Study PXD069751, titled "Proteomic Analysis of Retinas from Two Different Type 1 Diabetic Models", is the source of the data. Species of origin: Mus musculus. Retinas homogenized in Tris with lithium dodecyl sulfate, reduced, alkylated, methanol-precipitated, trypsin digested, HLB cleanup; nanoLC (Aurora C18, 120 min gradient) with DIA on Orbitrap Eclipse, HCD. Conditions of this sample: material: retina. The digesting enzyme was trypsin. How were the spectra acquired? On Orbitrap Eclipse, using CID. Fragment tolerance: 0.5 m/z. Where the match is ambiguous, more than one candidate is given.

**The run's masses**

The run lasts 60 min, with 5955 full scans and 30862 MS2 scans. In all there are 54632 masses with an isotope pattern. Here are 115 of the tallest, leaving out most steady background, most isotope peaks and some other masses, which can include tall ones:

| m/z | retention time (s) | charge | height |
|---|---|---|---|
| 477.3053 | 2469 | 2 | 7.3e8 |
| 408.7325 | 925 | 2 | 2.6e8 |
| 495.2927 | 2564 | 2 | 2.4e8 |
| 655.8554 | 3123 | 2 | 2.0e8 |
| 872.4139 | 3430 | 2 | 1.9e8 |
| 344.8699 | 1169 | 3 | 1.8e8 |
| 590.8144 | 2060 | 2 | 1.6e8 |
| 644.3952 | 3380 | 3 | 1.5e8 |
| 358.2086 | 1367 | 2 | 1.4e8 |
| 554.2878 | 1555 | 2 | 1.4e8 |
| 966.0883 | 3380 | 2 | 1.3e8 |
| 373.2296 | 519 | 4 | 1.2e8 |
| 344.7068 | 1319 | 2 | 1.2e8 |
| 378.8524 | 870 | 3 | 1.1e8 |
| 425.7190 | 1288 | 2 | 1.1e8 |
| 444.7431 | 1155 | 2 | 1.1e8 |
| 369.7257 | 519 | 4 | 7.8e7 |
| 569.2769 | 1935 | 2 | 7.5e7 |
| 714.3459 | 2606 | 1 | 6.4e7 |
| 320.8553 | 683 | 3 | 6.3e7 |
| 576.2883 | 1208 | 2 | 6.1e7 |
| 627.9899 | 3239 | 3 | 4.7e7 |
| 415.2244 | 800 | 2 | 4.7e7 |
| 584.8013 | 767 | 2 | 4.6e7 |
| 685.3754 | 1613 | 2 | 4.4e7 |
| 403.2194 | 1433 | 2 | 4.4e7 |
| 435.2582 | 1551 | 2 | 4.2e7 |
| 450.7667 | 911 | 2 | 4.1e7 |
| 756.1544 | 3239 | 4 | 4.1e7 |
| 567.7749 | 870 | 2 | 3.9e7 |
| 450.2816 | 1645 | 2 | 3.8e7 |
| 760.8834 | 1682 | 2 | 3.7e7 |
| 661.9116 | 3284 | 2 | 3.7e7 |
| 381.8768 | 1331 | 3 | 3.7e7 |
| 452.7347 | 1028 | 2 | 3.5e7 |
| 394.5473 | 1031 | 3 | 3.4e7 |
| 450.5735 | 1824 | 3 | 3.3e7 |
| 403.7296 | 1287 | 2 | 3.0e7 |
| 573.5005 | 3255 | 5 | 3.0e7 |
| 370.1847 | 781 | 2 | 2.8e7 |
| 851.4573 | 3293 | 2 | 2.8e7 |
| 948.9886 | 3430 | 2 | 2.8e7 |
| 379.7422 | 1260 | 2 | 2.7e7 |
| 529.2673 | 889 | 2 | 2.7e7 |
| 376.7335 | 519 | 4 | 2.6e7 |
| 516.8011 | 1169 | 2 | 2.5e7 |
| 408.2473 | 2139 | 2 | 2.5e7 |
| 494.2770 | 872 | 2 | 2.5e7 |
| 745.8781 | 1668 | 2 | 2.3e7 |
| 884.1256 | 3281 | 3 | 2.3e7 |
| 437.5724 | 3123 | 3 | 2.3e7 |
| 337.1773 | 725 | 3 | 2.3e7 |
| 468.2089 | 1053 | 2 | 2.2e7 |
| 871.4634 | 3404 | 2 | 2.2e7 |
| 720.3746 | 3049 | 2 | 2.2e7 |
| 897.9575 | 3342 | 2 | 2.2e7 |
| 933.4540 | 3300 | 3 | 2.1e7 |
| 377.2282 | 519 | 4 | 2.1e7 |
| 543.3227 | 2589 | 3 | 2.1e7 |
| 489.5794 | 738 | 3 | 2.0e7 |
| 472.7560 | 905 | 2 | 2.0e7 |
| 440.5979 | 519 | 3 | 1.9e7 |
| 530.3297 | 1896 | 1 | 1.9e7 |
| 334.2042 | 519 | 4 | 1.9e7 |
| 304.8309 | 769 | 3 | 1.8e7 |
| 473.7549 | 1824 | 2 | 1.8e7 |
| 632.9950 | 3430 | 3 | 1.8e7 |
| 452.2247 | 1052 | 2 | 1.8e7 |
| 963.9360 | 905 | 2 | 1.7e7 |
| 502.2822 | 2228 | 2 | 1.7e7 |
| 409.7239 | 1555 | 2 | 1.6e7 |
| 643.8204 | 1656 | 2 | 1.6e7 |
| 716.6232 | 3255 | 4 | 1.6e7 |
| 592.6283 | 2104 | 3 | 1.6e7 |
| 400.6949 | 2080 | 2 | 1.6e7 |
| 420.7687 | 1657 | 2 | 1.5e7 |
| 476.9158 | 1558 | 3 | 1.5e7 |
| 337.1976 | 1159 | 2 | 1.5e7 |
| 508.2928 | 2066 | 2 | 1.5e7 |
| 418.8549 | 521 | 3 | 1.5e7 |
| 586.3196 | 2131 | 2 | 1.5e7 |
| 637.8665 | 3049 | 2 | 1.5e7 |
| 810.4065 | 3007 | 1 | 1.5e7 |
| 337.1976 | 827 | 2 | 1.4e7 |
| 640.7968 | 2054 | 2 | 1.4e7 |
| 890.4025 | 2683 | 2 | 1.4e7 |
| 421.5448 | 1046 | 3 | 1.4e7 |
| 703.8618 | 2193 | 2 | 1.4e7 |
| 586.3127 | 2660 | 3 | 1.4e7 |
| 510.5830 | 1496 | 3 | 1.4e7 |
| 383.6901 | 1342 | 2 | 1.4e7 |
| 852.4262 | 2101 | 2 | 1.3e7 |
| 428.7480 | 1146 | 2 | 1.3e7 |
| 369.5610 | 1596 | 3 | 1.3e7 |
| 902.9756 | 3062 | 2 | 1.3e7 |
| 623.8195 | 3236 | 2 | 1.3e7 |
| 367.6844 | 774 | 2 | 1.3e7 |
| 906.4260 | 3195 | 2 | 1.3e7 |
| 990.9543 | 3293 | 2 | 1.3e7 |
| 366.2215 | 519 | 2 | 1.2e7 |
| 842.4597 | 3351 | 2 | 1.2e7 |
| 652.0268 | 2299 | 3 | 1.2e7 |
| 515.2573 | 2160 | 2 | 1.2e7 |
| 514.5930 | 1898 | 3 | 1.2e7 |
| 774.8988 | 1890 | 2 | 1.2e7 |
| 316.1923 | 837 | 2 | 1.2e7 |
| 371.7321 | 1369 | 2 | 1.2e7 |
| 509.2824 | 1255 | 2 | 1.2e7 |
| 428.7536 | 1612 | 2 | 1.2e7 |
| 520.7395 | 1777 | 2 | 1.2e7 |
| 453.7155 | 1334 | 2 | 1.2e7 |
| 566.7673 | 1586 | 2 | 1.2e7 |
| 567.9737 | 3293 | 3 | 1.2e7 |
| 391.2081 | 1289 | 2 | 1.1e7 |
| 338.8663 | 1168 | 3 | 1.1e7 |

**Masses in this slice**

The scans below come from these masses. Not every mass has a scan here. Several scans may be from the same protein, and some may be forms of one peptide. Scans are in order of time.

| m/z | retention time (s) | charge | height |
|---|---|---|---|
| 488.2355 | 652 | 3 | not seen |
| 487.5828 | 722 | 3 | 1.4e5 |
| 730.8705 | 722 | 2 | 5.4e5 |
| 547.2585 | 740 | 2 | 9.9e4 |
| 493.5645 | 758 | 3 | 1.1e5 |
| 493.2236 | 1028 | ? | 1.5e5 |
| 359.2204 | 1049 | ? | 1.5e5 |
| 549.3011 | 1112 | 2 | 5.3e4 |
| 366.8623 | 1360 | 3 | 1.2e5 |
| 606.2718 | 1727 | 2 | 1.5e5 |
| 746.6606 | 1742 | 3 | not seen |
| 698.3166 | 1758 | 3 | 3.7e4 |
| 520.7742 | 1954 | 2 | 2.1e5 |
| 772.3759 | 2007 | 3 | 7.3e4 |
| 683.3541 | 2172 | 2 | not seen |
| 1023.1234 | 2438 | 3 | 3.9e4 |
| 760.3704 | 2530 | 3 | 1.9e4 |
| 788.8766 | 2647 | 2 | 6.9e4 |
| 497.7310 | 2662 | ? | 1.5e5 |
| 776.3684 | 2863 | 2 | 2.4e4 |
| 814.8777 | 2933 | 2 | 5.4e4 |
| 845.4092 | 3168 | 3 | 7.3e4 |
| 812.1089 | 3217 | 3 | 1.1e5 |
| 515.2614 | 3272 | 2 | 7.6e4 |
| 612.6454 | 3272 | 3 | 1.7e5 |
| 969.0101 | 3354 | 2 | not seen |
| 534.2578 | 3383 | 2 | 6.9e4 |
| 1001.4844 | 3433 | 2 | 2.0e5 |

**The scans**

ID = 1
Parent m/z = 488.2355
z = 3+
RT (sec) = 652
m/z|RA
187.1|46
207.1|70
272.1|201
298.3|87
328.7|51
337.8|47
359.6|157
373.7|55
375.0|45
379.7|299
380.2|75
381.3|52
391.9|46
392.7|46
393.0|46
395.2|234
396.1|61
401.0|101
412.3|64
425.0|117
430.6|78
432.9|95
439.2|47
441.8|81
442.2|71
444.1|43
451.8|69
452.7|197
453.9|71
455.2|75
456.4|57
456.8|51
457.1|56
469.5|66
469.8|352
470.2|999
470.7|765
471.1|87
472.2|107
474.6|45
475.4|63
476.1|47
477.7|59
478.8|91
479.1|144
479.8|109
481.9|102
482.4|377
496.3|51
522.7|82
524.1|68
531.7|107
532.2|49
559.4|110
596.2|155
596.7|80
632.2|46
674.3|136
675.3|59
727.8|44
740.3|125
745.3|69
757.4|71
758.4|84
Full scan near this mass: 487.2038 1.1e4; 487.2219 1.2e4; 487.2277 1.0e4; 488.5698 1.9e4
Proposed peptide: KHEEPPADSAEPR (prob. 0.99)
Protein: Tubby-related protein 1 (Tulp1, Q9Z273)
What each peak is: 470.2 is y9²⁺, 482.4 is parent-H2O³⁺, 395.2 is b3 or b7²⁺, 272.1 is y2, 452.7 is b8²⁺, 359.6 is b6²⁺, 596.2 is b11²⁺, 674.3 is y6, 559.4 is y5, 531.7 is b10²⁺, 472.2 is y4, 522.7 is b10-H2O²⁺, 455.2 is y4-NH3, 745.3 is y7, 675.3 is y6+i, 337.8 is y6²⁺

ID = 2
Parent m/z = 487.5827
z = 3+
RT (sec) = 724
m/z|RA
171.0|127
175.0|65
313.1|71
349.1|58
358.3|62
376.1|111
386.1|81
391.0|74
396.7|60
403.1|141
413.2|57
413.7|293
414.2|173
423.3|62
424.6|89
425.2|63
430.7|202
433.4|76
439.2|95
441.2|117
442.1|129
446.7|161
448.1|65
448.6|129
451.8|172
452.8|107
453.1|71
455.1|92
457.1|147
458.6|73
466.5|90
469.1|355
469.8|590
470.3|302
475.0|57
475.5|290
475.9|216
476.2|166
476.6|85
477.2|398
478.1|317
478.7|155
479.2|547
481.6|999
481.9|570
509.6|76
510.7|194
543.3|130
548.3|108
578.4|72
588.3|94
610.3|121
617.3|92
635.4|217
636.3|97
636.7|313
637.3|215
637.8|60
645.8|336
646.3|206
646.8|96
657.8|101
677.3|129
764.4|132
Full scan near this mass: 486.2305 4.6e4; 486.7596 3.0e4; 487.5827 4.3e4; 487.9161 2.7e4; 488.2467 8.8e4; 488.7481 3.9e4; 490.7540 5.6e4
Proposed peptide: AVAAQQQESATTQK (prob. 0.99)
Protein: Short-wave-sensitive opsin 1 (Opn1sw, P51491)
What each peak is: 481.6 is parent-H2O³⁺, 477.2 is y4, 645.8 is y12²⁺, 413.7 is b8²⁺, 635.4 is y6, 510.7 is y9²⁺, 446.7 is y8²⁺, 457.1 is b9²⁺, 764.4 is y7, 543.3 is b11²⁺, 171.0 is b2, 610.3 is y11²⁺, 441.2 is b5, 376.1 is y3, 548.3 is y5, 657.8 is b13²⁺, 636.3 is y6+i, 617.3 is y6-H2O, 313.1 is b4, 358.3 is y3-H2O, 423.3 is b5-H2O

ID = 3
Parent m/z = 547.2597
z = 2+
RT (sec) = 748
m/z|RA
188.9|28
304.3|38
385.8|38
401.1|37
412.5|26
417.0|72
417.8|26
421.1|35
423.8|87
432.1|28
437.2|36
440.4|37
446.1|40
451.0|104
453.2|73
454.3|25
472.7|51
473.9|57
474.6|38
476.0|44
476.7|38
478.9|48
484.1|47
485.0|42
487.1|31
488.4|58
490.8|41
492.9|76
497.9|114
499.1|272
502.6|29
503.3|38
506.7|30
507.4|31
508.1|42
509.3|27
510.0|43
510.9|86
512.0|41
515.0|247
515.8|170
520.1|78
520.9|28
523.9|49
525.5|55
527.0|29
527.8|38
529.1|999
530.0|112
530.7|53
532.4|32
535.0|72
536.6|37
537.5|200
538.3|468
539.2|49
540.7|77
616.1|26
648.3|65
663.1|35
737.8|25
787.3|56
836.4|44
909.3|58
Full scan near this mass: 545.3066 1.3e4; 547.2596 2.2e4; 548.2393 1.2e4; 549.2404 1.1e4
Proposed peptide: GSLSTEQSER (prob. 0.90)
Protein: Transcription factor 20 (Tcf20, Q9EPQ8)
What each peak is: 538.3 is parent-H2O²⁺, 648.3 is y5, 836.4 is y7, 446.1 is b5, 304.3 is y2

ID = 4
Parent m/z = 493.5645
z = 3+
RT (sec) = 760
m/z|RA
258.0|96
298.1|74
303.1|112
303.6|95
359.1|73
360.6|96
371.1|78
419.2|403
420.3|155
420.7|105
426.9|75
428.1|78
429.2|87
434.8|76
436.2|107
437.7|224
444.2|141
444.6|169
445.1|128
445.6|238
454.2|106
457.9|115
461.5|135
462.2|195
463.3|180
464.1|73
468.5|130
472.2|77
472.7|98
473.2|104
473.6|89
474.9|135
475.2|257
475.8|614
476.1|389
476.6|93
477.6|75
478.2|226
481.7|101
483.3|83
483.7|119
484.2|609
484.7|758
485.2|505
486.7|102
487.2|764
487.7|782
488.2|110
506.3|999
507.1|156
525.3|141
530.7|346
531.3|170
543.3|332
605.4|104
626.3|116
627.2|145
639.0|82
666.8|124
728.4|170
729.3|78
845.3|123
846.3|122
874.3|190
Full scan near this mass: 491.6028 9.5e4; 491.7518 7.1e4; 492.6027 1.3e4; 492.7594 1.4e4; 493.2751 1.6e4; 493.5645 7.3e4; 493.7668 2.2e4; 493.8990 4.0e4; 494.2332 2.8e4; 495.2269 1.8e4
Proposed peptide: KPMADESDVSGSQK (prob. 0.99)
Protein: Short-wave-sensitive opsin 1 (Opn1sw, P51491)
What each peak is: 506.3 is y5, 487.2 is b9²⁺, 419.2 is y4, 530.7 is b10²⁺, 543.3 is b5, 437.7 is b8²⁺, 874.3 is b8, 507.1 is y5+i, 420.3 is y4+i, 627.2 is y12²⁺, 525.3 is b5-H2O, 666.8 is b13²⁺ or y13-H2O²⁺, 605.4 is y6, 360.6 is y7²⁺, 371.1 is b7-H2O²⁺, 428.1 is b4

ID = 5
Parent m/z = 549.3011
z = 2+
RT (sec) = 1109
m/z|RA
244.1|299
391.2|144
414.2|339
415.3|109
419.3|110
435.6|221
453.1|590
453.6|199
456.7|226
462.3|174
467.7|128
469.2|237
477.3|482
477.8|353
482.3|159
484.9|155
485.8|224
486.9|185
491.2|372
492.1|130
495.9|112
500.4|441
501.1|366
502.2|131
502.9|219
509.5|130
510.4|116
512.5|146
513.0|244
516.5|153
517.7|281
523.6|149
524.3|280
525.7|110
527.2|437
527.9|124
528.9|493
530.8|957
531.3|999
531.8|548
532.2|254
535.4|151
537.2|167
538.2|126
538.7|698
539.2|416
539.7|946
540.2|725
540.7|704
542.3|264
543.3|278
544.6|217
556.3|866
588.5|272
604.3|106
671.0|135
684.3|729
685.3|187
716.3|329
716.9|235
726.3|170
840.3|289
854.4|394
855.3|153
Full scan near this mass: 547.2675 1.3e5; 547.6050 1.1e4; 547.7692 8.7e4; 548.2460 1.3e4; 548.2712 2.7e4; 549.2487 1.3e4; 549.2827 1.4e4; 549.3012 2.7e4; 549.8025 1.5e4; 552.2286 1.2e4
Proposed peptide: GSLGVQPSQPK (prob. 0.99)
Protein: Sterile alpha motif domain-containing protein 11 (Samd11, Q1RNF8)
What each peak is: 556.3 is y5, 684.3 is y6, 540.2 is parent-H2O²⁺, 477.3 is y9²⁺, 854.4 is b9, 414.2 is b5, 244.1 is y2, 840.3 is y8, 524.3 is b6-H2O, 542.3 is b6, 685.3 is y6+i, 726.3 is b8, 855.3 is b9+i, 415.3 is b5+i

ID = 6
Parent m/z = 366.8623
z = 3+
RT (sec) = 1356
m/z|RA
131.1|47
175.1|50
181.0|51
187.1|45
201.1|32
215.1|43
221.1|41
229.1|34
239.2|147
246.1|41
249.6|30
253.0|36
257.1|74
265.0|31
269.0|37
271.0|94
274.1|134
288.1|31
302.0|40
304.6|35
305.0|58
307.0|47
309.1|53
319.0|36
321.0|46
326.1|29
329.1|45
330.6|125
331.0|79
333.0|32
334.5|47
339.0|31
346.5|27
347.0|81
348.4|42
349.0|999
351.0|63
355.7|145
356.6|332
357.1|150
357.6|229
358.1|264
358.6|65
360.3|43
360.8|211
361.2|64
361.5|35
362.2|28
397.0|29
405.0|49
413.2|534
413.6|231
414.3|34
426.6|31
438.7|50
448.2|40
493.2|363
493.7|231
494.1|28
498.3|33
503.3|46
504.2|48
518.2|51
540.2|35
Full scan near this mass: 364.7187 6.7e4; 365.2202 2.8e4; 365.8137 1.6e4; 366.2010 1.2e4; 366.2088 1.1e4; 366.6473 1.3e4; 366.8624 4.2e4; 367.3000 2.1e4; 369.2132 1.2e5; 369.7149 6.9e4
Proposed peptide: LC[Carbamidomethyl]TILHADR (prob. 0.99)
Protein: Rod cGMP-specific 3',5'-cyclic phosphodiesterase subunit beta (Pde6b, P23440)
What each peak is: 413.2 is y7²⁺, 493.2 is y8²⁺, 357.1 is b3-H2O, 274.1 is b2, 347.0 is a3, 175.1 is y1

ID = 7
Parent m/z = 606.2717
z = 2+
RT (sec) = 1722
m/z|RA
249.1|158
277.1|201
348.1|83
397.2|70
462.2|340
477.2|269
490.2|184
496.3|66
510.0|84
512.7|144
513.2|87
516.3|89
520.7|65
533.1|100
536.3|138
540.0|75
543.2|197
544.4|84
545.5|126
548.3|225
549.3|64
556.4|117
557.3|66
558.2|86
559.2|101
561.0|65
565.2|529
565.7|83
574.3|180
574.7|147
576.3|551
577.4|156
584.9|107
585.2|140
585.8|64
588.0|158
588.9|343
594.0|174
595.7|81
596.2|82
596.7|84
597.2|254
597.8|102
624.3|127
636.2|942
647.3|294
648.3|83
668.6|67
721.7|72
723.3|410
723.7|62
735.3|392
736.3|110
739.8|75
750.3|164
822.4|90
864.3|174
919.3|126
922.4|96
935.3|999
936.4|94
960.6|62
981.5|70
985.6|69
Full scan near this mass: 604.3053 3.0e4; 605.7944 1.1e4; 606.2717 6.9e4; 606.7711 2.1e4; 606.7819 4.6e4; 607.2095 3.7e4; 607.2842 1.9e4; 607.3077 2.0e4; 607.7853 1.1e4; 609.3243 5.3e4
Proposed peptide: EFADLM[Oxidation]AQDR (prob. 0.98)
Protein: Transcription factor AP-2-epsilon (Tfap2e, Q6VUP9)
What each peak is: 935.3 is y8, 636.2 is y5, 576.3 is b5, 723.3 is b6, 597.2 is parent-H2O²⁺, 548.3 is a5, 277.1 is b2, 864.3 is y7, 249.1 is a2, 577.4 is b5+i, 922.4 is b8, 936.4 is y8+i, 558.2 is b5-H2O, 348.1 is b3

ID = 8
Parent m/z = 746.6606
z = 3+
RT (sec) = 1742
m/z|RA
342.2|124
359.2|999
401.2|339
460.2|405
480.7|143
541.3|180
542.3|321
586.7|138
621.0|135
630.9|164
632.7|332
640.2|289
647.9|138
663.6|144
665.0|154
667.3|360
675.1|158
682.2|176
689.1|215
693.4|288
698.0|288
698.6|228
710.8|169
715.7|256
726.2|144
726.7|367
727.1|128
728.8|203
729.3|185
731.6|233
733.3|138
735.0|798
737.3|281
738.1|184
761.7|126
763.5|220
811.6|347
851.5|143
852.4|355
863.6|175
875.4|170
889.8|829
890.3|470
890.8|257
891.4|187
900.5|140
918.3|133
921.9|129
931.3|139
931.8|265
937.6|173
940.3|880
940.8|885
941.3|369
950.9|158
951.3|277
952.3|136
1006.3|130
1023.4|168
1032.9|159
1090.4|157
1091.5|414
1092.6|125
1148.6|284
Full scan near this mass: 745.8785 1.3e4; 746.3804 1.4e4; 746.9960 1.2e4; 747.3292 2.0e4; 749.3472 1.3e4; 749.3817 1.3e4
Proposed peptide: LPEYSQTAEEEEDQETPSR (prob. 0.90)
Protein: Apoptotic chromatin condensation inducer in the nucleus (Acin1, Q9JIX8)
What each peak is: 359.2 is y3, 940.8 is b16²⁺, 889.8 is b15²⁺, 460.2 is y4, 1148.6 is b10, 675.1 is y11²⁺, 1090.4 is y9, 761.7 is b13²⁺, 342.2 is y3-NH3

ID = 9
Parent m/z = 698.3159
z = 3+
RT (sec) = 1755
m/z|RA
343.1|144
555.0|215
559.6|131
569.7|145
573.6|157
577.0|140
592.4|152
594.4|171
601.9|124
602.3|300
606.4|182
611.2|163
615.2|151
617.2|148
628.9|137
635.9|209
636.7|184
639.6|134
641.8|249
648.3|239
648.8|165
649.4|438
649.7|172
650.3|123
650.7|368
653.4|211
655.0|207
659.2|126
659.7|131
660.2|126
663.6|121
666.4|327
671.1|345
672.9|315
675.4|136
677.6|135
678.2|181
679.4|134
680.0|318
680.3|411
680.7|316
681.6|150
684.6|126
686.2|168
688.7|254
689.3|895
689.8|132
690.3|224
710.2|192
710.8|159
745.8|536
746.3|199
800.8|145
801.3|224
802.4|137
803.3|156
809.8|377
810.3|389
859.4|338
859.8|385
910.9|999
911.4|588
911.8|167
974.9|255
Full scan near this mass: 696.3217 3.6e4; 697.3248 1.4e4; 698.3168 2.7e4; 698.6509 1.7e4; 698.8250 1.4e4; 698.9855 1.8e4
Proposed peptide: SGQCVQAFETHESDVNSVR (prob. 0.99)
Protein: Guanine nucleotide-binding protein subunit beta-5 (Gnb5, P62881)
What each peak is: 689.3 is y6, 911.4 is y16²⁺, 745.8 is y13²⁺, 859.8 is y15²⁺, 809.8 is b15²⁺ or y14²⁺, 974.9 is y17²⁺, 710.2 is y12²⁺, 803.3 is b8-H2O, 659.2 is b12²⁺

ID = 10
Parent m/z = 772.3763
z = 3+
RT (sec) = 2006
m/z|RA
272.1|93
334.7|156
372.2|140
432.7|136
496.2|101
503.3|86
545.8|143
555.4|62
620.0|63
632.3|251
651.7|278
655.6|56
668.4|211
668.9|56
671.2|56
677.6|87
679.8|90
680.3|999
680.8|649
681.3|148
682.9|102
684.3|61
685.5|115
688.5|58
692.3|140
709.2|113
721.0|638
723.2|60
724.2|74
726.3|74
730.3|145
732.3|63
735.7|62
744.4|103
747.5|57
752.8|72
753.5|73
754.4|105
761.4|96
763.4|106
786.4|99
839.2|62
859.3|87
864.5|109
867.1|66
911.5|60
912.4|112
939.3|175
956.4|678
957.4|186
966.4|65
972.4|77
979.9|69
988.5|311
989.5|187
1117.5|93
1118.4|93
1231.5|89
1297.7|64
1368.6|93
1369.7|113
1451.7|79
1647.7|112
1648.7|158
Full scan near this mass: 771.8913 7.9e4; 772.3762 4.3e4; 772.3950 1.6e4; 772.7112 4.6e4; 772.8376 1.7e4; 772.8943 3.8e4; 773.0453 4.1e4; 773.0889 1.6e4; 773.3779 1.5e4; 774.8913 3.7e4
Proposed peptide: EQGGNEELVGPDPEPVPAQPQK (prob. 0.90)
Protein: Zinc finger protein 512 (Znf512, Q69Z99)
What each peak is: 680.3 is y13²⁺, 956.4 is b9, 721.0 is y14-H2O²⁺, 651.7 is y12²⁺, 668.4 is y6, 957.4 is b9+i, 939.3 is b9-NH3, 334.7 is y6²⁺, 730.3 is y14²⁺, 545.8 is y10²⁺, 372.2 is y3, 432.7 is y8²⁺, 1647.7 is b16, 864.5 is y8, 744.4 is b7, 786.4 is y15²⁺, 1451.7 is b14

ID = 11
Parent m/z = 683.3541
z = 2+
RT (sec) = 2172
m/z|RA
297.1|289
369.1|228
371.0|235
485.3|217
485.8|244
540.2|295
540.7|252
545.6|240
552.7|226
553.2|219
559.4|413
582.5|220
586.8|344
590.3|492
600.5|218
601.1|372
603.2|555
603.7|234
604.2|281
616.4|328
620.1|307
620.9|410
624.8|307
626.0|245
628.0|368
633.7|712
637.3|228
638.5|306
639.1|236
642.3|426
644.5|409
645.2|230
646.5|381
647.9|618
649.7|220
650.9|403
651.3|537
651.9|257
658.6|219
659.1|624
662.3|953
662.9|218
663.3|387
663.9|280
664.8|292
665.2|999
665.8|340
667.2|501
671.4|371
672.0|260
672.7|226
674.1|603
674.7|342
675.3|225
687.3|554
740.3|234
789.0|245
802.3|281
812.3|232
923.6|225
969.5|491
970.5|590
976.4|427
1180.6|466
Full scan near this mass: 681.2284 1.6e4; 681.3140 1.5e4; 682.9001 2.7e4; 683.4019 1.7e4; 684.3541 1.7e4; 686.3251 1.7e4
Proposed peptide: YLISSDPTNLSR (prob. 0.75)
Protein: Tubby-related protein 1 (Tulp1, Q9Z273), if the peptide is right
What each peak is: 674.1 is parent-H2O²⁺, 687.3 is y6, 590.3 is y5, 976.4 is y9, 802.3 is y7

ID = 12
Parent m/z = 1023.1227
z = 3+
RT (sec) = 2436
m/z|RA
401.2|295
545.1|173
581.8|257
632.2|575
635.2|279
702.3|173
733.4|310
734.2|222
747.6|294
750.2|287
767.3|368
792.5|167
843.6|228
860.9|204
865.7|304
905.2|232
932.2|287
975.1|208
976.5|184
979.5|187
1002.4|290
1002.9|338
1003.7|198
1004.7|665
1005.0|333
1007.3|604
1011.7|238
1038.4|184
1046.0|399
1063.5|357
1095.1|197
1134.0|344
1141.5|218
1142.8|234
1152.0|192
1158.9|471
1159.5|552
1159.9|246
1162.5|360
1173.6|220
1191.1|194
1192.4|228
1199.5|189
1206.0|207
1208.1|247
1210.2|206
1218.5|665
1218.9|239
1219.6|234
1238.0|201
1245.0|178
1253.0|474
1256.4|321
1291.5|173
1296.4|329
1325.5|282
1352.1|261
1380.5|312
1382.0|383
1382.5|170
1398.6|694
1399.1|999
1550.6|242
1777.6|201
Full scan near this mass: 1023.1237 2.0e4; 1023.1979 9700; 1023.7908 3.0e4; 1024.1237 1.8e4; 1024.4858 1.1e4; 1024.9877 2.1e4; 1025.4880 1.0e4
Proposed peptide: TFSDMANPDPDGSQNSLQVASTATSSGEPR (prob. 0.90)
Protein: Membrane-associated phosphatidylinositol transfer protein 1 (Pitpnm1, O35954)
What each peak is: 1399.1 is b28²⁺, 1218.5 is b24²⁺, 632.2 is y6, 1253.0 is b25-H2O²⁺, 1158.9 is b23-H2O²⁺, 767.3 is b7, 1162.5 is y12, 1063.5 is y11, 1002.9 is b19²⁺, 733.4 is y7, 401.2 is y3, 750.2 is b7-NH3, 635.2 is b6-H2O, 581.8 is y12²⁺, 1208.1 is y24²⁺, 1777.6 is b17, 1199.5 is y24-NH3²⁺ or y24-H2O²⁺, 979.5 is b9, 1038.4 is b20²⁺, 545.1 is y5, 702.3 is y14²⁺

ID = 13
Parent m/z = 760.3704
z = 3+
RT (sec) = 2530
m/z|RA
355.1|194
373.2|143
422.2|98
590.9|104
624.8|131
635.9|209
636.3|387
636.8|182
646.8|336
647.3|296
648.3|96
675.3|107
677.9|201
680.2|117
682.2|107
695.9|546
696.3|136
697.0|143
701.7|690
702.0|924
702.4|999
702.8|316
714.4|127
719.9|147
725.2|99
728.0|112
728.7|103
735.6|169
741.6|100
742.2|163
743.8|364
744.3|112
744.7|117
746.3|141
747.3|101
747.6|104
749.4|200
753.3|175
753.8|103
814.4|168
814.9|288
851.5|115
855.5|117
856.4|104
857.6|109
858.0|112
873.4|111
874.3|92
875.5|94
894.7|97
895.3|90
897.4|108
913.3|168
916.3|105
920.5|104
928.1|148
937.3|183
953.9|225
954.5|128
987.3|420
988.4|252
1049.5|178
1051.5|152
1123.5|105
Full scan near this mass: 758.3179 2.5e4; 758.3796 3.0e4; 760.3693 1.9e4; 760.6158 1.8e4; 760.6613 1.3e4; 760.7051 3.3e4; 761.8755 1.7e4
Proposed peptide: DPSC[Carbamidomethyl]GQEAAAPSGPQLQVLEPK (prob. 0.90)
Protein: Apoptotic chromatin condensation inducer in the nucleus (Acin1, Q9JIX8)
What each peak is: 987.3 is b10, 646.8 is y12²⁺, 988.4 is b10+i, 953.9 is b19²⁺, 753.3 is y15²⁺, 1051.5 is y9, 373.2 is y3, 954.5 is y8, 897.4 is b18²⁺, 916.3 is b9

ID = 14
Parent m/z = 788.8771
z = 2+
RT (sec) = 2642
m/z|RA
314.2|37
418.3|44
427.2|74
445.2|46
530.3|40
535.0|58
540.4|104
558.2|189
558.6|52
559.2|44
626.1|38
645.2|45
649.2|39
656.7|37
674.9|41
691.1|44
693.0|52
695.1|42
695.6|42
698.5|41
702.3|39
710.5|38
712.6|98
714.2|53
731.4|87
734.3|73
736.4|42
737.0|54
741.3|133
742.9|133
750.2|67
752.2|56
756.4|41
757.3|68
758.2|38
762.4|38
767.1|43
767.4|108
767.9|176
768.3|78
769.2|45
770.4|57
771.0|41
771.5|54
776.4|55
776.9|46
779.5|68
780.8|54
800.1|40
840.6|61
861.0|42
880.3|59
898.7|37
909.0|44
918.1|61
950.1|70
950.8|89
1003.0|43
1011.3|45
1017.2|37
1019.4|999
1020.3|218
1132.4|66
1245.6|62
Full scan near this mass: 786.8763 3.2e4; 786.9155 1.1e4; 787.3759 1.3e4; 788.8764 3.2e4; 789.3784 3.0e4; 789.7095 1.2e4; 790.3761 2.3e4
Proposed peptide: MTVIIPGMNSDNER (prob. 0.90)
Protein: Tubby-related protein 1 (Tulp1, Q9Z273)
What each peak is: 1019.4 is y9, 1020.3 is y9+i, 558.2 is b5, 540.4 is b5-H2O, 712.6 is b7, 427.2 is b4-H2O, 734.3 is y6, 1132.4 is y10, 445.2 is b4, 418.3 is y3, 530.3 is a5, 314.2 is b3-H2O

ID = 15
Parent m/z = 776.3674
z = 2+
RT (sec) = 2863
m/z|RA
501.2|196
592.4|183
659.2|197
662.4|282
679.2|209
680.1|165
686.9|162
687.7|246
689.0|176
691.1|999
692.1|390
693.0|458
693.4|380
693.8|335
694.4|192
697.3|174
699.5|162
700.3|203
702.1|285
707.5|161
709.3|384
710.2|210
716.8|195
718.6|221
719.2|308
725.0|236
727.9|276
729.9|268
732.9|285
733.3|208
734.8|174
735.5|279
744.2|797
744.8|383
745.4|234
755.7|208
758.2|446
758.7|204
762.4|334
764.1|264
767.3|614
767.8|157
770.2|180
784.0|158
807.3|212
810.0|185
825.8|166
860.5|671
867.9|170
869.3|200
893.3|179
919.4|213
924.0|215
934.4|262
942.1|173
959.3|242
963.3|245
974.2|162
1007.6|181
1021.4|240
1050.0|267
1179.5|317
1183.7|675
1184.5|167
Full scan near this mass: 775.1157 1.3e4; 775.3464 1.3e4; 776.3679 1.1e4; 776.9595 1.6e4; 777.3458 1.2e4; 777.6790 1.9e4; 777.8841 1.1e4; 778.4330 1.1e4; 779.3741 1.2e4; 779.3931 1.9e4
Proposed peptide: GIDSGDFDTLENLR (prob. 0.90)
Protein: Mucin-2 (Muc5ac, E9QAQ8)
What each peak is: 860.5 is y7, 767.3 is parent-H2O²⁺, 1179.5 is y10, 1021.4 is b10, 807.3 is b8, 1007.6 is y8

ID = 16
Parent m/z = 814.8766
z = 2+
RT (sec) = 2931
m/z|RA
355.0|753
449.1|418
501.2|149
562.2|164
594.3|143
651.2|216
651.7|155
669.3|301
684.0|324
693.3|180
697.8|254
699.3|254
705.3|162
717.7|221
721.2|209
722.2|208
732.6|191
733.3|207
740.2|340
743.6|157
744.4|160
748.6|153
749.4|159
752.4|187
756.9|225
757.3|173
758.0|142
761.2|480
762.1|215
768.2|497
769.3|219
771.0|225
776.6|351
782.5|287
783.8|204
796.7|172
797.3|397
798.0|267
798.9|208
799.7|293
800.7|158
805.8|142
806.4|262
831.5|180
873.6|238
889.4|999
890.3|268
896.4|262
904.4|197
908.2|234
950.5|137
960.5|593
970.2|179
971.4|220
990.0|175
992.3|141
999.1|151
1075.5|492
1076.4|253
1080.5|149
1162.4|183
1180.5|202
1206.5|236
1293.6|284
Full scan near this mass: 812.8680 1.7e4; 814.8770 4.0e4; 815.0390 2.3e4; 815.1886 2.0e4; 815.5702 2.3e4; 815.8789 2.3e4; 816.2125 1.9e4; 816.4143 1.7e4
Proposed peptide: SFTSMDAPVMIMNGK (prob. 0.99)
Protein: Gamma-adducin (Add3, Q9QYB5)
What each peak is: 889.4 is y8, 960.5 is y9, 1075.5 is y10, 449.1 is y4, 740.2 is b7, 669.3 is b6, 1293.6 is y12 or b12-H2O, 890.3 is y8+i, 697.8 is y13²⁺, 1076.4 is y10+i, 1206.5 is y11, 651.2 is b6-H2O, 1180.5 is b11, 1162.4 is b11-H2O, 693.3 is y6, 562.2 is y5, 805.8 is parent-H2O²⁺

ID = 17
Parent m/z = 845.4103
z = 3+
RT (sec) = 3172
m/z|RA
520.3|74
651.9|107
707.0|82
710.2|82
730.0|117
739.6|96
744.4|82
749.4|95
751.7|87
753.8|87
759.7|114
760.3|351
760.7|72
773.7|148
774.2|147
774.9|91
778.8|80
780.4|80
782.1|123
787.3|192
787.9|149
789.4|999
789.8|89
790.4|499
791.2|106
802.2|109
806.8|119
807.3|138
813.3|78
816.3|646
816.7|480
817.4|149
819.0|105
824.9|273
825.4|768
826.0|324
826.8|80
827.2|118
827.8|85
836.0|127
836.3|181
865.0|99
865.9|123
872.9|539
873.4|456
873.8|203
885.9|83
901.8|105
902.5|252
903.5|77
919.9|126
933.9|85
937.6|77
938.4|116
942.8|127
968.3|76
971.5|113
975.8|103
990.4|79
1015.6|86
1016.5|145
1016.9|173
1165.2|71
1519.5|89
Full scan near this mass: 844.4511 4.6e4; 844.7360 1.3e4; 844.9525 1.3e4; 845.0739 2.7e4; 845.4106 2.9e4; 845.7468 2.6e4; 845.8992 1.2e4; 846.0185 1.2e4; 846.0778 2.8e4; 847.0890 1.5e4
Proposed peptide: NFAKGSEEQGRALMNLQNNEAGR (prob. 0.65) or MENQSENNDIDEVIIPTAPLYK selected as M+1 (prob. 0.10)
Protein: Protein Wnt-5b (Wnt5b, P22726), if the peptide is right
What each peak is under the best match: 760.3 is b14²⁺, 836.3 is y15²⁺, 938.4 is b17²⁺, 865.0 is b16-H2O²⁺, 1519.5 is b14, 1015.6 is y9, 744.4 is y13²⁺

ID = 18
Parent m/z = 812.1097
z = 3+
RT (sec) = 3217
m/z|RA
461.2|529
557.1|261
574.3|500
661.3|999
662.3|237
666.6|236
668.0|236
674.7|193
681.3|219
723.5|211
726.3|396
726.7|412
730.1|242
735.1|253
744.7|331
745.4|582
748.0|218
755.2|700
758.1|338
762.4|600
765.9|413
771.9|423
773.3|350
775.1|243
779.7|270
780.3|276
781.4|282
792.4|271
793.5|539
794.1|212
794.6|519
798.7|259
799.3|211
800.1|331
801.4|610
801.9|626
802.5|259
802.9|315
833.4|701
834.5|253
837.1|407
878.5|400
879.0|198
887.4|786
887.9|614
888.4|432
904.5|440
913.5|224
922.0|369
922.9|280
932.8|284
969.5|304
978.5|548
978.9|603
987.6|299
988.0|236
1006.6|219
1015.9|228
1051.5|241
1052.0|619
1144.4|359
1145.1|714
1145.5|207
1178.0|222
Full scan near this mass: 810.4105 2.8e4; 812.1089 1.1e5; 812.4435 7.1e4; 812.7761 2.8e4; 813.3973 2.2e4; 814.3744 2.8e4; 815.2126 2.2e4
Proposed peptide: MQLHGIAQPVTAVALAATSLQADK (prob. 0.90)
Protein: GA-binding protein alpha chain (Gabpa, Q00422)
What each peak is: 661.3 is y6, 887.4 is b18²⁺, 1145.1 is b23²⁺, 833.4 is y8, 801.9 is b16²⁺, 1052.0 is b21²⁺, 762.4 is y7, 461.2 is y4, 574.3 is y5, 904.5 is y9, 765.9 is b15²⁺, 837.1 is b17²⁺, 878.5 is y18²⁺ or b18-H2O²⁺, 987.6 is b20²⁺, 792.4 is b16-H2O²⁺, 834.5 is y8+i, 730.1 is y15²⁺

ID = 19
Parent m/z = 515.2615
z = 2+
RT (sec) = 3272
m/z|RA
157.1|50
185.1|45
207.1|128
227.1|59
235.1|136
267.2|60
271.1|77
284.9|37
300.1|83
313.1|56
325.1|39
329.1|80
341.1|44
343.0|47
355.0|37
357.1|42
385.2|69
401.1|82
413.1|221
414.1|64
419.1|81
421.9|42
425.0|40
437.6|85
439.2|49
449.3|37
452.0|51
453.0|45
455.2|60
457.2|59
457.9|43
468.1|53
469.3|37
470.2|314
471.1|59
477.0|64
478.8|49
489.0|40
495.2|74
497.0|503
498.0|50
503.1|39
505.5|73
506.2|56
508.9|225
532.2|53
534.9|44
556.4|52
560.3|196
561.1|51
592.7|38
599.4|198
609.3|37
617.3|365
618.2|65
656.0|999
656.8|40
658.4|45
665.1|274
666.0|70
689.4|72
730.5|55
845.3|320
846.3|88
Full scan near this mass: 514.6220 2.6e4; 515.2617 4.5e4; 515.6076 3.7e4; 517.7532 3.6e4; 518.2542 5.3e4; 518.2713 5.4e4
Proposed peptide: LADLFGWAH (prob. 0.99)
Protein: Gamma-adducin (Add3, Q9QYB5)
What each peak is: 617.3 is y5 or b6, 845.3 is y7, 470.2 is y4, 413.1 is y3, 599.4 is b6-H2O, 560.3 is b5, 846.3 is y7+i, 300.1 is b3, 414.1 is y3+i, 471.1 is y4+i, 227.1 is y2, 561.1 is b5+i, 157.1 is a2, 185.1 is b2

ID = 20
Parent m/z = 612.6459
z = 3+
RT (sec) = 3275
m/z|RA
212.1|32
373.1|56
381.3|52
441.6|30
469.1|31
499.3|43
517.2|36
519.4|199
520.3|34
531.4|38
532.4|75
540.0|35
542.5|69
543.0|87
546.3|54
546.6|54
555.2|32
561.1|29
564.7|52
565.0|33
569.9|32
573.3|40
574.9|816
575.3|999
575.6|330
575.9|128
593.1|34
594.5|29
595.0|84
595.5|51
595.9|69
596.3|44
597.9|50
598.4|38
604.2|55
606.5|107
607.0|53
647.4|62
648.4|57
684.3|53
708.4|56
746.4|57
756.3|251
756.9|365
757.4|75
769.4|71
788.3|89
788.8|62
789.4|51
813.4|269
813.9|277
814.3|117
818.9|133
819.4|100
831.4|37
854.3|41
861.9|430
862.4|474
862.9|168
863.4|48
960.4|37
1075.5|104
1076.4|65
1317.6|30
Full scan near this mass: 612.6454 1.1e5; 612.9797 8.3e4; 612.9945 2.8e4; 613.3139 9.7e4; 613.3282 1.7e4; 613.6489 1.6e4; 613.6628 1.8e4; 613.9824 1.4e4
Proposed peptide: EALM[Oxidation]AQISTNIEQLMK (prob. 0.90)
Protein: IQ calmodulin-binding motif-containing protein 1 (Iqcb1, Q8BP00)
What each peak is: 756.3 is b7-NH3, 519.4 is y4, 818.9 is y14²⁺, 1075.5 is b10, 595.0 is b11²⁺, 1076.4 is b10+i, 381.3 is y6²⁺, 520.3 is y4+i, 1317.6 is b12

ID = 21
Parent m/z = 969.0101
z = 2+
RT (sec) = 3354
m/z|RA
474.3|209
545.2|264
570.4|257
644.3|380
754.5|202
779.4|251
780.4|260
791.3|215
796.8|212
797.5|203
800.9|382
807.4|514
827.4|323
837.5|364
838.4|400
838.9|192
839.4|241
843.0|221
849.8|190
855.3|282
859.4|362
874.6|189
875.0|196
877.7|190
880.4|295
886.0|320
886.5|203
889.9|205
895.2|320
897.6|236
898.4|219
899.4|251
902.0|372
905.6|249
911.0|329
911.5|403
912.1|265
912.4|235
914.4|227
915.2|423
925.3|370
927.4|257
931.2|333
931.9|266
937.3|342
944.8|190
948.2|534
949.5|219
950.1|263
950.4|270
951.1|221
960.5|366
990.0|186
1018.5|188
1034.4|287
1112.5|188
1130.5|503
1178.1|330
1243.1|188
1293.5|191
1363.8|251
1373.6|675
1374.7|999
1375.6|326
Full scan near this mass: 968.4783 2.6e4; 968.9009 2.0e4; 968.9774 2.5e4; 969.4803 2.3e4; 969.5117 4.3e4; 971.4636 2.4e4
Proposed peptide: FLLAEESLNIYQNLNR (prob. 0.90)
Protein: Rod cGMP-specific 3',5'-cyclic phosphodiesterase subunit beta (Pde6b, P23440)
What each peak is: 807.4 is y6, 1130.5 is b10, 644.3 is y5, 1034.4 is y8, 1363.8 is y11, 838.9 is y14²⁺, 1293.5 is b11, 1112.5 is b10-H2O

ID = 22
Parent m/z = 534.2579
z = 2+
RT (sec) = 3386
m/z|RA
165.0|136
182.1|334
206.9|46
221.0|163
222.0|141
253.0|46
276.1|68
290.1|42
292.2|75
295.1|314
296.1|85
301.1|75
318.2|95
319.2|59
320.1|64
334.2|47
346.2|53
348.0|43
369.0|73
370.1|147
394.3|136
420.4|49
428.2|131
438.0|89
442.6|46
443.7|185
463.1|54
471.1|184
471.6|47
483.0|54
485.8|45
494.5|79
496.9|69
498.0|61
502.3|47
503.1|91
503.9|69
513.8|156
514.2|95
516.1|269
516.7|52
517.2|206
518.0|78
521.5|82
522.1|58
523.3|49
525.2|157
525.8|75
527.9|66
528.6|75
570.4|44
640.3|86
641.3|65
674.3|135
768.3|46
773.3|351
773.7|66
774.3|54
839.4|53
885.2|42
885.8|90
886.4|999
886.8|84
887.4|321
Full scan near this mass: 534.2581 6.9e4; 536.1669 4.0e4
Proposed peptide: DIAQDMVLY (prob. 0.99)
Protein: Rod cGMP-specific 3',5'-cyclic phosphodiesterase subunit beta (Pde6b, P23440)
What each peak is: 886.4 is b8, 773.3 is b7, 182.1 is y1, 295.1 is y2, 165.0 is y1-NH3, 394.3 is y3, 674.3 is b6, 428.2 is b4, 640.3 is y5, 839.4 is y7, 768.3 is y6

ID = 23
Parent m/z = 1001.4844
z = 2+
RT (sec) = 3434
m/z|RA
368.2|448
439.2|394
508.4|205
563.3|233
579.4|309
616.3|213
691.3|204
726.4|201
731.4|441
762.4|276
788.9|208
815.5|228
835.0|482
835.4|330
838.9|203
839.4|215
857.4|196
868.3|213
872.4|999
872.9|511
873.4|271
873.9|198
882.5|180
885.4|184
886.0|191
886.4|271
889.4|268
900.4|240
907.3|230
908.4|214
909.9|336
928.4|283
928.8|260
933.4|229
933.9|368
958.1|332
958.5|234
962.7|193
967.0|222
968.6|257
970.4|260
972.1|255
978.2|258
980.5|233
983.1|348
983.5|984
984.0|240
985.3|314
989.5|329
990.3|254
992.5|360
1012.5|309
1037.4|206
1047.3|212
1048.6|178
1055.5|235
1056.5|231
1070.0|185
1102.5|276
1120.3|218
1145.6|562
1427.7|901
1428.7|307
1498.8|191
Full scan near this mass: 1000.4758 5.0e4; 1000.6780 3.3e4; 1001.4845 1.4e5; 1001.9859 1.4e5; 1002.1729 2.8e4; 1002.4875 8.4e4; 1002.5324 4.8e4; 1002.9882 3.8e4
Proposed peptide: VFFTDSC[Carbamidomethyl]PDALFNELVK (prob. 0.55)
Protein: Syntaxin-binding protein 1 (Stxbp1, O08599), if the peptide is right
What each peak is: 1145.6 is y10, 933.9 is y8, 992.5 is parent-H2O²⁺, 839.4 is b7-H2O, 857.4 is b7, 1048.6 is y9

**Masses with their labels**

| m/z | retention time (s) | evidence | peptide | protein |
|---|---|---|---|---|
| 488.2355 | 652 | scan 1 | KHEEPPADSAEPR | Tulp1 |
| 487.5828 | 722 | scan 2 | AVAAQQQESATTQK | Opn1sw |
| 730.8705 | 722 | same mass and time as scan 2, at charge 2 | AVAAQQQESATTQK | Opn1sw |
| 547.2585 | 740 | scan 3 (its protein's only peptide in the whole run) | GSLSTEQSER | Tcf20 (rests on one peptide) |
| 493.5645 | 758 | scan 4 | KPMADESDVSGSQK | Opn1sw |
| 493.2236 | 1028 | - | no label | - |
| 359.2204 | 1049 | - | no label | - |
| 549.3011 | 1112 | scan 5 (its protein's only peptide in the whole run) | GSLGVQPSQPK | Samd11 (rests on one peptide) |
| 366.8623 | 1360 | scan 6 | LC[Carbamidomethyl]TILHADR | Pde6b |
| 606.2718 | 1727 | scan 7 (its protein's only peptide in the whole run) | EFADLM[Oxidation]AQDR | Tfap2e (rests on one peptide) |
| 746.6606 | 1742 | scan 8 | LPEYSQTAEEEEDQETPSR | Acin1 |
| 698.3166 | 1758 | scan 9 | SGQCVQAFETHESDVNSVR | Gnb5 |
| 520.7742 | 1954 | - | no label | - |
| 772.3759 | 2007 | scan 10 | EQGGNEELVGPDPEPVPAQPQK | Znf512 |
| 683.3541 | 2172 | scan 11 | YLISSDPTNLSR (uncertain) | Tulp1, if the peptide is right |
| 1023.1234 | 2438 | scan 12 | TFSDMANPDPDGSQNSLQVASTATSSGEPR | Pitpnm1 |
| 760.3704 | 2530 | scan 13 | DPSC[Carbamidomethyl]GQEAAAPSGPQLQVLEPK | Acin1 |
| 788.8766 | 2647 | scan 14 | MTVIIPGMNSDNER | Tulp1 |
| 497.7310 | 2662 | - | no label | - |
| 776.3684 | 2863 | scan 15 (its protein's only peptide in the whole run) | GIDSGDFDTLENLR | Muc5ac (rests on one peptide) |
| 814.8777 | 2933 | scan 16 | SFTSMDAPVMIMNGK | Add3 |
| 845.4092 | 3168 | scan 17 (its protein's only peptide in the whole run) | NFAKGSEEQGRALMNLQNNEAGR (uncertain) | Wnt5b, if the peptide is right (rests on one peptide) |
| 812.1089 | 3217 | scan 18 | MQLHGIAQPVTAVALAATSLQADK | Gabpa |
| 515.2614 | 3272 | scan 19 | LADLFGWAH | Add3 |
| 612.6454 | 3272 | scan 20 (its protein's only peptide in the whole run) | EALM[Oxidation]AQISTNIEQLMK | Iqcb1 (rests on one peptide) |
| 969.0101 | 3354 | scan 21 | FLLAEESLNIYQNLNR | Pde6b |
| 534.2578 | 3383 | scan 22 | DIAQDMVLY | Pde6b |
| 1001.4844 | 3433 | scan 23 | VFFTDSC[Carbamidomethyl]PDALFNELVK (uncertain) | Stxbp1, if the peptide is right |

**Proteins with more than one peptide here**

- Scans 1 and 14: 2 peptides of Tubby-related protein 1 (Tulp1, Q9Z273). These scans cover residues 65-77 and 422-435 of its 543 residues. Scan 11 may belong here too.
- Scans 2 and 4: 2 peptides of Short-wave-sensitive opsin 1 (Opn1sw, P51491). These scans cover residues 227-240 and 319-332 of its 346 residues.
- Scans 6, 21 and 22: 3 peptides of Rod cGMP-specific 3',5'-cyclic phosphodiesterase subunit beta (Pde6b, P23440). These scans cover residues 83-91, 446-454 and 635-650 of its 856 residues.
- Scans 8 and 13: 2 peptides of Apoptotic chromatin condensation inducer in the nucleus (Acin1, Q9JIX8). These scans cover residues 238-256 and 673-694 of its 1338 residues.
- Scans 16 and 19: 2 peptides of Gamma-adducin (Add3, Q9QYB5). These scans cover residues 147-155 and 618-632 of its 706 residues.